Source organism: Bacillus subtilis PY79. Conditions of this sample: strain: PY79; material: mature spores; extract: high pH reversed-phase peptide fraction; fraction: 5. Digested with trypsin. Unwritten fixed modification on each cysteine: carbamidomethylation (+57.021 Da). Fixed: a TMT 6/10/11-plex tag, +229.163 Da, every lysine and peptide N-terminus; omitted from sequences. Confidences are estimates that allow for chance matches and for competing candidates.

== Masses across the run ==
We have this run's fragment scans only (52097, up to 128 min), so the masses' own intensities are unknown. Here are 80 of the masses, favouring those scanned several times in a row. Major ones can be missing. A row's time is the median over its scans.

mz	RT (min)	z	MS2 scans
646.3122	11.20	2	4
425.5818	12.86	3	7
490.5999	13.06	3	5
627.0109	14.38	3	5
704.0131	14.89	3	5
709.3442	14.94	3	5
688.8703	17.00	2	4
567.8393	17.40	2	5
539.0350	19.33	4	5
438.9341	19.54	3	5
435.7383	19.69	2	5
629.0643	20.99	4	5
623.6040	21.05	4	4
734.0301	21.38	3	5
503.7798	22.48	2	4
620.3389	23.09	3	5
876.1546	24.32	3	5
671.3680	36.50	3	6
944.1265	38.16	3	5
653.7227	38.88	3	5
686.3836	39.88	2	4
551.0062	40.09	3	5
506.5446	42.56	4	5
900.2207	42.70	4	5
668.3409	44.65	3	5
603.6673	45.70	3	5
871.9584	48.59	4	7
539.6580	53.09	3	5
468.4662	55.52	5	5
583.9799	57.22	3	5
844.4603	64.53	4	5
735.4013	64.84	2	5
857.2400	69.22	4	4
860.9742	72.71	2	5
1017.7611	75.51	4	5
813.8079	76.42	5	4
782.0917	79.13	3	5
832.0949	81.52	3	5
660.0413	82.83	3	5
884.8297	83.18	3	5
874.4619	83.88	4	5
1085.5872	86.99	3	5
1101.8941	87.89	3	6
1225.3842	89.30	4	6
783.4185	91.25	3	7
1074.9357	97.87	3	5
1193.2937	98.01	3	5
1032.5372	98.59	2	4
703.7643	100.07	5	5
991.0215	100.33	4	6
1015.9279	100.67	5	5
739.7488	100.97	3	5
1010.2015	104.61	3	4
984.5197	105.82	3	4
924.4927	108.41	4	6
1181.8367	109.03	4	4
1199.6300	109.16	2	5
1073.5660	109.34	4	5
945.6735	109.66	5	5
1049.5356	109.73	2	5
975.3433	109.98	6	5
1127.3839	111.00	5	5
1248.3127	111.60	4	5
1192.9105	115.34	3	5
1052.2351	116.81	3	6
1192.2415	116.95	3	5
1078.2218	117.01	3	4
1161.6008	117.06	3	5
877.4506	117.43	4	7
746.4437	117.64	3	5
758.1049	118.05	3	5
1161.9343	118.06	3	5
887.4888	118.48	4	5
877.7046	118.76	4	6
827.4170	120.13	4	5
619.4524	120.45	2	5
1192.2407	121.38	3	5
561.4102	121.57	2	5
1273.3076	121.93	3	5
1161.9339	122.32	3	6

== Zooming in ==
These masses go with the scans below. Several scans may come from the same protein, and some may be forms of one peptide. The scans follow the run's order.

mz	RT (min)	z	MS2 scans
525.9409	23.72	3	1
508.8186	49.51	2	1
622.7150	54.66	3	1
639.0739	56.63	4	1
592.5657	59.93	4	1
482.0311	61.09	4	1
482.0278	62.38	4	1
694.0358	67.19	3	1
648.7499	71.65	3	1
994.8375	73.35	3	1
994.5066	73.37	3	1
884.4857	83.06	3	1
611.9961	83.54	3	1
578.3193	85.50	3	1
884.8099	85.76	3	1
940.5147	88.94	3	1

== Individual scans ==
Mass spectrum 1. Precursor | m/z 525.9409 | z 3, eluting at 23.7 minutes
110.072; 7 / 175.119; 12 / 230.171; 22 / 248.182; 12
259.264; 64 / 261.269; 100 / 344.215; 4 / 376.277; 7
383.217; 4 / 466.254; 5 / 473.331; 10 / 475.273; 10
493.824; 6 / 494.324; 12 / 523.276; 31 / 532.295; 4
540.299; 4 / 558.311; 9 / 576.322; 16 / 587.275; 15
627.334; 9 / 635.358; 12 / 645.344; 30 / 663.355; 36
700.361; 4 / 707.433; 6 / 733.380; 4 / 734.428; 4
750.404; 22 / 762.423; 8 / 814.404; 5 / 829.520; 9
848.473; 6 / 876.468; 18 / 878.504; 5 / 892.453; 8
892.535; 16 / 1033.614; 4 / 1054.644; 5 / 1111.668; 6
Peak assignments: H immonium = 110.07; y1 = 175.12; cleaved tag = 230.17; y3 = 383.22; y4-CH4SO = 466.25; b3 = 475.27; y5-CH4SO = 523.28; b4-H2O = 558.31; b4 = 576.32; y5 = 587.28; a5 = 635.36; b5-H2O = 645.34; b5 = 663.36; y6 = 700.36; a6 = 734.43; y7-CH4SO = 750.40; b6 = 762.42; y7 = 814.40; a7 = 848.47; b7 = 876.47
Top candidate: SGTTSVNIGM[+15.9949]AHR, 0.99
From: 2-oxoglutarate dehydrogenase E1 component (odhA, P23129)

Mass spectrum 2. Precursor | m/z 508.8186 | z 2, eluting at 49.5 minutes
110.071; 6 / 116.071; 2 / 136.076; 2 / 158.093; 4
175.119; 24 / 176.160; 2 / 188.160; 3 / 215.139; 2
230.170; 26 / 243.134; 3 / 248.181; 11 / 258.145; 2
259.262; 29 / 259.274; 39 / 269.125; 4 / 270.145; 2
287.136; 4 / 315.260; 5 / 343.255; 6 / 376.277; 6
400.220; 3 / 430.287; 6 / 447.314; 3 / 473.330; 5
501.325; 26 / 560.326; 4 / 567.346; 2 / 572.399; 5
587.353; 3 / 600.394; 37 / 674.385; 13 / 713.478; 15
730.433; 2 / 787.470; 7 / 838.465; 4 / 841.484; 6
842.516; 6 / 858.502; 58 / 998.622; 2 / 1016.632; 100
Peak assignments: y1-NH3 = 158.09; y1 = 175.12; cleaved tag = 230.17; internal-SAV = 258.15; y2-NH3 = 287.14; a1 = 315.26; b1 = 343.26; y3-NH3 = 400.22; b2 = 430.29; a3 = 473.33; b3 = 501.33; a4 = 572.40; y5 = 587.35; b4 = 600.39; y6 = 674.39; b5 = 713.48; b6 = 842.52; prec = 1016.63
Top candidate: LSAVLER, 0.99
From: 2-oxoglutarate dehydrogenase E1 component (odhA, P23129)

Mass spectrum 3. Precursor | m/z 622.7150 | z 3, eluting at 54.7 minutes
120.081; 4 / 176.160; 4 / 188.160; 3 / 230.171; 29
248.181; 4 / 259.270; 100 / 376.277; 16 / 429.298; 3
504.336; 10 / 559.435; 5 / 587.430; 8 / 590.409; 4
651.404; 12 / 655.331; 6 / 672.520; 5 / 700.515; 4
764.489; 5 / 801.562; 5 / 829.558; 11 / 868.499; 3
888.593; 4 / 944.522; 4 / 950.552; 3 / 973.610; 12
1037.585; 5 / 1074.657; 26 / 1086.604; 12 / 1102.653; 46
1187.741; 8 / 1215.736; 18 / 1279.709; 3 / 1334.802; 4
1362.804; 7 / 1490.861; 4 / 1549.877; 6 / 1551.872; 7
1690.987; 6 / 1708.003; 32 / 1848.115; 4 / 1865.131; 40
Peak assignments: F immonium = 120.08; cleaved tag = 230.17; y1 = 376.28; y2 = 504.34; a1 = 559.44; b1 = 587.43; y3 = 651.40; a2 = 672.52; b2 = 700.52; y4 = 764.49; a3 = 801.56; b3 = 829.56; y6 = 950.55; b5 = 973.61; y7 = 1037.59; a6 = 1074.66; b6 = 1102.65; a7 = 1187.74; b7 = 1215.74; y9 = 1279.71; b8 = 1362.80; b9 = 1490.86
Top candidate: KIESGELFQK, 0.99
From: 2-oxoglutarate dehydrogenase E1 component (odhA, P23129)

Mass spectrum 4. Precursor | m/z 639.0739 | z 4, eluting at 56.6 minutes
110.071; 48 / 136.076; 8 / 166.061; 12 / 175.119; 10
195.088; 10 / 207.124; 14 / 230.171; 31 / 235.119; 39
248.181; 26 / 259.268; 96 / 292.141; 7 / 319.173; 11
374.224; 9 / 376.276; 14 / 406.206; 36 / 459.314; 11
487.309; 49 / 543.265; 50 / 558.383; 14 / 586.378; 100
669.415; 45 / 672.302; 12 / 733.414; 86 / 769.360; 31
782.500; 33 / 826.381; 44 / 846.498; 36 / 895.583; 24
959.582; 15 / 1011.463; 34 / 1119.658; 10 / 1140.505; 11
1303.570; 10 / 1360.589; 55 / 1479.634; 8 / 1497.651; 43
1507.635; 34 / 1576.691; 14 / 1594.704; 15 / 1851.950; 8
Peak assignments: H immonium = 110.07; Y immonium = 136.08; y1 = 175.12; internal-HG = 195.09; internal-PH-CO = 207.12; cleaved tag = 230.17; internal-PH = 235.12; internal-PHG = 292.14; y3 = 319.17; b2 = 374.22; y4 = 406.21; a3 = 459.31; b3 = 487.31; y5 = 543.27; a4 = 558.38; b4 = 586.38; b5-CH4SO = 669.42; y6 = 672.30; b5 = 733.41; y7 = 769.36; b6-CH4SO = 782.50; y8 = 826.38; b6 = 846.50; b7-CH4SO = 895.58; b7 = 959.58; y10 = 1011.46; y11 = 1140.51; y12 = 1303.57; y13 = 1360.59; y14-H2O = 1479.63; y14 = 1497.65; y15-H2O = 1576.69; y15 = 1594.70
Top candidate: SGLVM[+15.9949]LLPHGYEGQGPEHSSGR, 0.99
From: 2-oxoglutarate dehydrogenase E1 component (odhA, P23129)

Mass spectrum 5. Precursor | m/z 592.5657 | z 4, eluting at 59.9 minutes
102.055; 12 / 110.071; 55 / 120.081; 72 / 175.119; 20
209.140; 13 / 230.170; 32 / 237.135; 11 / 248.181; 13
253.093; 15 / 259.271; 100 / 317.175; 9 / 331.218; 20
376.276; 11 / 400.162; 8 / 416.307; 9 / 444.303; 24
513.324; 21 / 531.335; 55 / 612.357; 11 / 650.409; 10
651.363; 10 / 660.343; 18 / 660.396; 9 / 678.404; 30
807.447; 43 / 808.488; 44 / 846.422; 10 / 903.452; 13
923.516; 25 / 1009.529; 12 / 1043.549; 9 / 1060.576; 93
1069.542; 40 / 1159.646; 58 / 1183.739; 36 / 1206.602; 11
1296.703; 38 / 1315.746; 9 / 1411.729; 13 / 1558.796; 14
Peak assignments: E immonium = 102.06; H immonium = 110.07; F immonium = 120.08; y1 = 175.12; internal-HV-CO = 209.14; cleaved tag = 230.17; internal-HV = 237.14; internal-DH = 253.09; b1 = 331.22; internal-FDH = 400.16; a2 = 416.31; b2 = 444.30; b3-H2O = 513.32; b3 = 531.34; a4 = 650.41; b4-H2O = 660.40; b4 = 678.40; b5 = 807.45; y4 = 808.49; y5 = 923.52; y6-NH3 = 1043.55; y6 = 1060.58; b7 = 1069.54; y7 = 1159.65; b8 = 1206.60; y8 = 1296.70; y9 = 1411.73; y10 = 1558.80
Top candidate: TISFEFDHVHDFKER with an M+2 precursor, 0.99
From: 2-oxoglutarate dehydrogenase E1 component (odhA, P23129)

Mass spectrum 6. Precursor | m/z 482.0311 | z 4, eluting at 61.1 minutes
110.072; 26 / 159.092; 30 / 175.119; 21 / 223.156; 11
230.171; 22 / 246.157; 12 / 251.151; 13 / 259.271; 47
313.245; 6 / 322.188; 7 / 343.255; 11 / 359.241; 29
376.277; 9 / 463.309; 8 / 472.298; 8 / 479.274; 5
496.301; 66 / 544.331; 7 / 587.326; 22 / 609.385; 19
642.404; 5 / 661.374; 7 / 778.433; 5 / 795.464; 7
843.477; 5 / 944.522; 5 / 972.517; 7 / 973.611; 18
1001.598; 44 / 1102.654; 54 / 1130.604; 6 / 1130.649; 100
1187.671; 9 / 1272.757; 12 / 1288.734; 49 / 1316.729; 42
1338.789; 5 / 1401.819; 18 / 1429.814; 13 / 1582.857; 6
Peak assignments: H immonium = 110.07; W immonium = 159.09; y1 = 175.12; internal-LH-CO = 223.16; cleaved tag = 230.17; y2 = 246.16; internal-LH = 251.15; internal-HIA = 322.19; b1 = 343.26; y3 = 359.24; b2 = 472.30; y4-NH3 = 479.27; y4 = 496.30; internal-GKE = 544.33; b3 = 587.33; y5 = 609.39; y6-NH3 = 778.43; y6 = 795.46; a5 = 973.61; b5 = 1001.60; a6 = 1102.65; b6 = 1130.65; a7 = 1288.73; b7 = 1316.73; y9 = 1338.79; a8 = 1401.82; b8 = 1429.81; y11 = 1582.86
Top candidate: LEDGKEWLHIAR, 0.99
From: 2-oxoglutarate dehydrogenase E1 component (odhA, P23129)

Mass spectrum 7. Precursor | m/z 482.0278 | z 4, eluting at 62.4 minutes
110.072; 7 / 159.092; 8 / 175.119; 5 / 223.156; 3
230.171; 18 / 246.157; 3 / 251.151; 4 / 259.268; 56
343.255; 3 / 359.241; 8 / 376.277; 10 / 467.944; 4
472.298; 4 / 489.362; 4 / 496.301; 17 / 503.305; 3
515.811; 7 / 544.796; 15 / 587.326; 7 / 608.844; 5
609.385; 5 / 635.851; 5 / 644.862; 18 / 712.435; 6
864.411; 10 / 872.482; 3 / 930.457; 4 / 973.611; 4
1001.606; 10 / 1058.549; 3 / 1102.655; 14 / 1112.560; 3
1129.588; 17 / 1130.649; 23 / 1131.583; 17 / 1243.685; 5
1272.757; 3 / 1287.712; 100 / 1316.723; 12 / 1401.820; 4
The same precursor as scan 6. The peaks in common include that scan's b5, b6, b7, y1, y2, y3, y4 and y5.
Peak assignments: H immonium = 110.07; W immonium = 159.09; y1 = 175.12; cleaved tag = 230.17; y2 = 246.16; b1 = 343.26; y3 = 359.24; b2 = 472.30; y4 = 496.30; b3 = 587.33; y5 = 609.39; a5 = 973.61; b5 = 1001.61; a6 = 1102.66; b6 = 1130.65; b7 = 1316.72
Top candidate: LEDGKEWLHIAR, 0.90
From: 2-oxoglutarate dehydrogenase E1 component (odhA, P23129)

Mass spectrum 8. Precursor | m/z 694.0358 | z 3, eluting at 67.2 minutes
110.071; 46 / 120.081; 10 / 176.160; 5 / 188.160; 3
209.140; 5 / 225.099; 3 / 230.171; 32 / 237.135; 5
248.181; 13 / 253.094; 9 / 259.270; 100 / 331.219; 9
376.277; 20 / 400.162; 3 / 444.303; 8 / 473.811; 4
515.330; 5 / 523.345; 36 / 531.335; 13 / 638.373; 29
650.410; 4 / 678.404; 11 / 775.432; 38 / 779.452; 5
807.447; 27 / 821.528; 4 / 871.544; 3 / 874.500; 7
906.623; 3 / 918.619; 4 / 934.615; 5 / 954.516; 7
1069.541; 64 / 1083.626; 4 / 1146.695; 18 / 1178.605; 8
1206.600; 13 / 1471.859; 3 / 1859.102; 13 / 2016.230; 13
Peak assignments: H immonium = 110.07; F immonium = 120.08; internal-HV-CO = 209.14; internal-DH-CO = 225.10; cleaved tag = 230.17; internal-HV = 237.14; internal-DH = 253.09; b1 = 331.22; y1 = 376.28; internal-FDH = 400.16; b2 = 444.30; y2 = 523.35; b3 = 531.34; y3 = 638.37; a4 = 650.41; b4 = 678.40; y4 = 775.43; a5 = 779.45; b5 = 807.45; y5 = 874.50; b6 = 954.52; b7 = 1069.54; a8 = 1178.61; b8 = 1206.60
Top candidate: TISFEFDHVHDFK, 0.99
From: 2-oxoglutarate dehydrogenase E1 component (odhA, P23129)

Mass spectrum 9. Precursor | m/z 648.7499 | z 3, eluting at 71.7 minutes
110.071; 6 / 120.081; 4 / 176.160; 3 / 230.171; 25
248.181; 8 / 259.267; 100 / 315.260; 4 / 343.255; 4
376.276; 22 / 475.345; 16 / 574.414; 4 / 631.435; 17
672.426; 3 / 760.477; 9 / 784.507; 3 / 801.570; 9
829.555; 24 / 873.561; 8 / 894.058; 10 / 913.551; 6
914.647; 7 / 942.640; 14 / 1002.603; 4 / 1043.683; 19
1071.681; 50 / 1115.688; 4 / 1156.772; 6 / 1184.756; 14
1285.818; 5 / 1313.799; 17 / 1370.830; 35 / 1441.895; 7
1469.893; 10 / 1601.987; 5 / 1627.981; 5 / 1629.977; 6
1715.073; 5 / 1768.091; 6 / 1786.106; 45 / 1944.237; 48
Peak assignments: cleaved tag = 230.17; a1 = 315.26; b1 = 343.26; y1 = 376.28; y2 = 475.35; y3 = 574.41; y4 = 631.44; y5 = 760.48; b3 = 829.56; y6 = 873.56; a4 = 914.65; b4 = 942.64; y7 = 1002.60; a5 = 1043.68; b5 = 1071.68; y8 = 1115.69; a6 = 1156.77; b6 = 1184.76; a7 = 1285.82; b7 = 1313.80; b8 = 1370.83; a9 = 1441.90; b9 = 1469.89; y10 = 1601.99; prec = 1944.24
Top candidate: LKELELEGVVK, 0.99
From: Uncharacterized HTH-type transcriptional regulator YvaP (yvaP, O32238)

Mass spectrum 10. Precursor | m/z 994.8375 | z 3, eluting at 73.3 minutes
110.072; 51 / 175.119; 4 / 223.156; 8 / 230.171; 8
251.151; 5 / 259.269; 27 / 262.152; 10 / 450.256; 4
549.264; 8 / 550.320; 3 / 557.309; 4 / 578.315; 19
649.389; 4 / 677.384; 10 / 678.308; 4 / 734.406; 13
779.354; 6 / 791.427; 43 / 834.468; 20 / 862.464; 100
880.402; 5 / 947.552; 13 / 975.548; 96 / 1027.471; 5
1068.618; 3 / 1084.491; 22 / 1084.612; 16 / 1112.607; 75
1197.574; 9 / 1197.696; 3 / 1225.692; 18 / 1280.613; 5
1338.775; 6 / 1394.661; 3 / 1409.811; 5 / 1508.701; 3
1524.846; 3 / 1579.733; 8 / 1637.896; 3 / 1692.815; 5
Peak assignments: H immonium = 110.07; y1 = 175.12; internal-IH-CO = 223.16; cleaved tag = 230.17; internal-IH = 251.15; y2 = 262.15; b2 = 450.26; y5 = 549.26; a3 = 550.32; b3 = 578.32; a4 = 649.39; b4 = 677.38; y6 = 678.31; b5 = 734.41; y7 = 779.35; b6 = 791.43; a7 = 834.47; b7 = 862.46; y8 = 880.40; a8 = 947.55; b8 = 975.55; y9 = 1027.47; y10 = 1084.49; a9 = 1084.61; b9 = 1112.61; y11 = 1197.57; a10 = 1197.70; b10 = 1225.69; y12-CH4SO = 1280.61; b11 = 1338.78; y13-CH4SO = 1394.66; b12 = 1409.81; y14-CH4SO = 1508.70; y15-CH4SO = 1579.73; b14 = 1637.90; y16-CH4SO = 1692.82
Top candidate: GYQVGGAIHIIANNM[+15.9949]IGFTTESAESR with an M+1 precursor, 0.95
From: 2-oxoglutarate dehydrogenase E1 component (odhA, P23129)

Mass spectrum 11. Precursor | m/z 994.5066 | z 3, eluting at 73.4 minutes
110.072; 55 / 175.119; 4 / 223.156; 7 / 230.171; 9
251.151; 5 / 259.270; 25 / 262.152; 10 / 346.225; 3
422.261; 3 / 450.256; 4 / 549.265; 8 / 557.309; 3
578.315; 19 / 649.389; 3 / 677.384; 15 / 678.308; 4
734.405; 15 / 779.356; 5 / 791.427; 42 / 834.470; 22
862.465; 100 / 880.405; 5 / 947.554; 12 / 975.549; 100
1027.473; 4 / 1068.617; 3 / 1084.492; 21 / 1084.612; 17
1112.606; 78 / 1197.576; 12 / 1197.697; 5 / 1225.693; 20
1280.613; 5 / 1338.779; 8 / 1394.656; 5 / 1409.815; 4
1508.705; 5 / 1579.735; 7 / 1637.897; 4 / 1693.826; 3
Peak assignments: H immonium = 110.07; y1 = 175.12; internal-IH-CO = 223.16; cleaved tag = 230.17; internal-IH = 251.15; y2 = 262.15; a2 = 422.26; b2 = 450.26; y5 = 549.27; b3 = 578.32; a4 = 649.39; b4 = 677.38; y6 = 678.31; b5 = 734.41; y7 = 779.36; b6 = 791.43; a7 = 834.47; b7 = 862.47; y8 = 880.41; a8 = 947.55; b8 = 975.55; y9 = 1027.47; y10 = 1084.49; a9 = 1084.61; b9 = 1112.61; y11 = 1197.58; a10 = 1197.70; b10 = 1225.69; y12-CH4SO = 1280.61; b11 = 1338.78; y13-CH4SO = 1394.66; b12 = 1409.82; y14-CH4SO = 1508.71; y15-CH4SO = 1579.74; b14 = 1637.90
Top candidate: GYQVGGAIHIIANNM[+15.9949]IGFTTESAESR, 0.99
From: 2-oxoglutarate dehydrogenase E1 component (odhA, P23129)

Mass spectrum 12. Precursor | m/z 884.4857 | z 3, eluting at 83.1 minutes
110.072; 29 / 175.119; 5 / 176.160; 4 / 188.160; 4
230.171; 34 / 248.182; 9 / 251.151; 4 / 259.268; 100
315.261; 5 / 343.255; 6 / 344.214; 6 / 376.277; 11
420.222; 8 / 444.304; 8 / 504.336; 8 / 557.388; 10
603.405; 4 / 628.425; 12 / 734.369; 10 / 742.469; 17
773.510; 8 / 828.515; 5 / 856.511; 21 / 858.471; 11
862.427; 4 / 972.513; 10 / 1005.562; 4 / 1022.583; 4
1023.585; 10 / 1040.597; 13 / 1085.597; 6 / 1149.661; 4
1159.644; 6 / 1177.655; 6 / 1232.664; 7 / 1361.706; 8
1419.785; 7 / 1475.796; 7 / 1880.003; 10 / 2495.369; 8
Peak assignments: H immonium = 110.07; y1 = 175.12; cleaved tag = 230.17; internal-HL = 251.15; a1 = 315.26; b1 = 343.26; y4 = 420.22; b2 = 444.30; b3 = 557.39; b4 = 628.43; b5 = 742.47; a6 = 828.52; b6 = 856.51; y8 = 858.47; y9 = 972.51; b8-H2O = 1022.58; b8 = 1040.60; y10 = 1085.60; a9 = 1149.66; b9-H2O = 1159.64; b9 = 1177.66; y11 = 1232.66; y12 = 1361.71; b11 = 1419.79
Top candidate: ITLANNPSHLEFINPIVEGSTR, 0.99
From: 2-oxoglutarate dehydrogenase E1 component (odhA, P23129)
Likely co-fragmented peptide: NFQDQFGLKEVDGLVGAK (3+, m/z 884.83): y1 = 376.28; y3 = 504.34; y4 = 603.41; b4 = 734.37; y6 = 773.51; b5 = 862.43; b12 = 1880.00

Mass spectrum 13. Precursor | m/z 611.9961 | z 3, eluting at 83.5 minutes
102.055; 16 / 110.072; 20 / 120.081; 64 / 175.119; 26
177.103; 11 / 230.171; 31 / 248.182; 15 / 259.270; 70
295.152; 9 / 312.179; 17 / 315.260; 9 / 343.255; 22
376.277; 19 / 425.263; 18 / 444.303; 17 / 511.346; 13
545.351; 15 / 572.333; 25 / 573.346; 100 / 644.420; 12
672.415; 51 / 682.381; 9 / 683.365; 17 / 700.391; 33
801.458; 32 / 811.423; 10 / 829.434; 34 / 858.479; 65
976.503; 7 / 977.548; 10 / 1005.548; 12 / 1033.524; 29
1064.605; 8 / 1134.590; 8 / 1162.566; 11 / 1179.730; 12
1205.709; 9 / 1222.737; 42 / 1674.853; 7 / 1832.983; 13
Peak assignments: E immonium = 102.06; H immonium = 110.07; F immonium = 120.08; y1 = 175.12; cleaved tag = 230.17; y2-NH3 = 295.15; y2 = 312.18; a1 = 315.26; b1 = 343.26; y3 = 425.26; b2 = 444.30; a3 = 545.35; y4 = 572.33; b3 = 573.35; a4 = 644.42; b4 = 672.42; y5-NH3 = 683.37; y5 = 700.39; b5 = 801.46; y6-H2O = 811.42; y6 = 829.43; b6 = 858.48; y7 = 976.50; a7 = 977.55; b7 = 1005.55; y8 = 1033.52; b8 = 1134.59; y9 = 1162.57
Top candidate: LTEVEGFEQFLHR, 0.99
From: 2-oxoglutarate dehydrogenase E1 component (odhA, P23129)

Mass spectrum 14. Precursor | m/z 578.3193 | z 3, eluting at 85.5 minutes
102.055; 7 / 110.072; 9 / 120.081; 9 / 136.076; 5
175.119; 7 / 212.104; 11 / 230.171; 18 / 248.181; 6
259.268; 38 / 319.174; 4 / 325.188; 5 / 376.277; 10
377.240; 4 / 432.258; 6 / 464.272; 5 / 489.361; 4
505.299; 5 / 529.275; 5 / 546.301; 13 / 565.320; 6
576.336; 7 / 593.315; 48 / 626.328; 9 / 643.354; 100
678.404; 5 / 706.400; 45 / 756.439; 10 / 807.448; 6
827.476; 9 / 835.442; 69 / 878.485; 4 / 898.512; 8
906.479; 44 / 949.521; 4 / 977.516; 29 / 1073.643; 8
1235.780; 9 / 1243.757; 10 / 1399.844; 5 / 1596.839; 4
Peak assignments: E immonium = 102.06; F immonium = 120.08; y1 = 175.12; internal-PN = 212.10; cleaved tag = 230.17; y3 = 319.17; internal-LPN = 325.19; b1 = 377.24; y4 = 432.26; b2 = 464.27; y5-NH3 = 529.28; y5 = 546.30; a3 = 565.32; b3 = 593.32; y6-NH3 = 626.33; y6 = 643.35; a4 = 678.40; b4 = 706.40; y7 = 756.44; a5 = 807.45; y8 = 827.48; b5 = 835.44; a6 = 878.49; y9 = 898.51; b6 = 906.48; a7 = 949.52; b7 = 977.52
Top candidate: FSEIEAALPNLSGR, 0.99
From: Uncharacterized HTH-type transcriptional regulator YvaP (yvaP, O32238)

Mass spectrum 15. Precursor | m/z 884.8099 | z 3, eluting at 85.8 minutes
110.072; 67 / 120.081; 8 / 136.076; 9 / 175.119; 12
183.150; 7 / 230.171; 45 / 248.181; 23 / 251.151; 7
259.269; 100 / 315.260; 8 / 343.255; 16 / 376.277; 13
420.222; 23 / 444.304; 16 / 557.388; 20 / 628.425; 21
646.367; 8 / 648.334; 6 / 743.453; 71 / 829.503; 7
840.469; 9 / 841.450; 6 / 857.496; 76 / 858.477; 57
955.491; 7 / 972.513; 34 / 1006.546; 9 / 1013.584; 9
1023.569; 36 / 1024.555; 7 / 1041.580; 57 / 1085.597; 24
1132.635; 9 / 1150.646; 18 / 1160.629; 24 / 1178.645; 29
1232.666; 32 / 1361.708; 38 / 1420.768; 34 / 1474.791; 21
Relative to scan 12, the neutral mass is about 0.97 Da heavier. The peaks in common include that scan's b4, y1, y4, y8, y9, y10, y11 and y12. Moved by the same mass: that scan's b5 to 743.45, b6 to 857.50, b8 to 1041.58, b9 to 1178.65, b11 to 1420.77.
Peak assignments: H immonium = 110.07; F immonium = 120.08; y1 = 175.12; cleaved tag = 230.17; internal-HL = 251.15; a1 = 315.26; b1 = 343.26; y4 = 420.22; b2 = 444.30; b3 = 557.39; b4 = 628.43; b10^2+ = 646.37; y6 = 648.33; b5 = 743.45; a6 = 829.50; b6-NH3 = 840.47; y8-NH3 = 841.45; b6 = 857.50; y8 = 858.48; y17^2+ = 955.49; y9 = 972.51; a8 = 1013.58; b8-H2O = 1023.57; b8-NH3 = 1024.56; b8 = 1041.58; y10 = 1085.60; a9 = 1150.65; b9-H2O = 1160.63; b9 = 1178.65; y11 = 1232.67; y12 = 1361.71; b11 = 1420.77; y13 = 1474.79
Top candidate: ITLAN[+0.9840]NPSHLEFINPIVEGSTR, 0.98
From: 2-oxoglutarate dehydrogenase E1 component (odhA, P23129)

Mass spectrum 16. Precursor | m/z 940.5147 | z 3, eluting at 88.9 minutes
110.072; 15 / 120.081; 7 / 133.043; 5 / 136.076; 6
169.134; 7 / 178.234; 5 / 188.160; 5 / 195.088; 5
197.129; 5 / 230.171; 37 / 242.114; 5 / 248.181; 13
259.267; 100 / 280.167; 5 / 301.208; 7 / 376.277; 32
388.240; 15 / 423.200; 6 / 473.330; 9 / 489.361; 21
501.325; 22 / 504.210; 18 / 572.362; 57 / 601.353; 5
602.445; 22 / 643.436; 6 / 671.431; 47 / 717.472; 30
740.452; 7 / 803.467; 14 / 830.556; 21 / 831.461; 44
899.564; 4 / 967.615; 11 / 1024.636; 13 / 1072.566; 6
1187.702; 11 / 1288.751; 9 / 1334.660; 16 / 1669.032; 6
Peak assignments: H immonium = 110.07; F immonium = 120.08; C(cam) immonium = 133.04; Y immonium = 136.08; internal-PV-CO = 169.13; internal-GH = 195.09; internal-PV = 197.13; cleaved tag = 230.17; internal-PGS = 242.11; b1 = 301.21; y1 = 376.28; b2 = 388.24; internal-GHLD = 423.20; a3 = 473.33; y2 = 489.36; b3 = 501.33; internal-PGSFD = 504.21; b4 = 572.36; y3 = 602.45; a5 = 643.44; b5 = 671.43; y4 = 717.47; a6 = 803.47; y5 = 830.56; b6 = 831.46; y6 = 967.62; y7 = 1024.64; b9 = 1072.57; y8 = 1187.70; y9 = 1288.75; b11 = 1334.66
Top candidate: ASIAVCPGSFDPVTYGHLDIIK with an M+1 precursor, 0.99
From: Phosphopantetheine adenylyltransferase (coaD, O34797)

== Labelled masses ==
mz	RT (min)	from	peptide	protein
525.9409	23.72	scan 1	SGTTSVNIGM[+15.9949]AHR	odhA
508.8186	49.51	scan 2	LSAVLER	odhA
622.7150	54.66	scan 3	KIESGELFQK	odhA
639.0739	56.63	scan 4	SGLVM[+15.9949]LLPHGYEGQGPEHSSGR	odhA
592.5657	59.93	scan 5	TISFEFDHVHDFKER with an M+2 precursor	odhA
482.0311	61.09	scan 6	LEDGKEWLHIAR	odhA
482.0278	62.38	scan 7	LEDGKEWLHIAR	odhA
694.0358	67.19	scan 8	TISFEFDHVHDFK	odhA
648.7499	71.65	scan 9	LKELELEGVVK	yvaP
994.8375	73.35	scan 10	GYQVGGAIHIIANNM[+15.9949]IGFTTESAESR with an M+1 precursor	odhA
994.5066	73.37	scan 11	GYQVGGAIHIIANNM[+15.9949]IGFTTESAESR	odhA
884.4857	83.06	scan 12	ITLANNPSHLEFINPIVEGSTR	odhA
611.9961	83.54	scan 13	LTEVEGFEQFLHR	odhA
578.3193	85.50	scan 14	FSEIEAALPNLSGR	yvaP
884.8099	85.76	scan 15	ITLAN[+0.9840]NPSHLEFINPIVEGSTR	odhA
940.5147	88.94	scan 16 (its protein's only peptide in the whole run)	ASIAVCPGSFDPVTYGHLDIIK with an M+1 precursor	coaD (rests on one peptide)

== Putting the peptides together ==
- Scans 1, 2, 3, 4, 5, 6, 7, 8, 10, 11, 12, 13 and 15: 10 peptides of 2-oxoglutarate dehydrogenase E1 component (odhA, P23129). These scans cover residues 153-167, 173-182, 188-207, 237-249, 315-336, 383-408, 716-737 and 843-854 of its 944 residues.
- Scans 9 and 14: 2 peptides of Uncharacterized HTH-type transcriptional regulator YvaP (yvaP, O32238). These scans cover residues 36-49 and 55-65 of its 108 residues.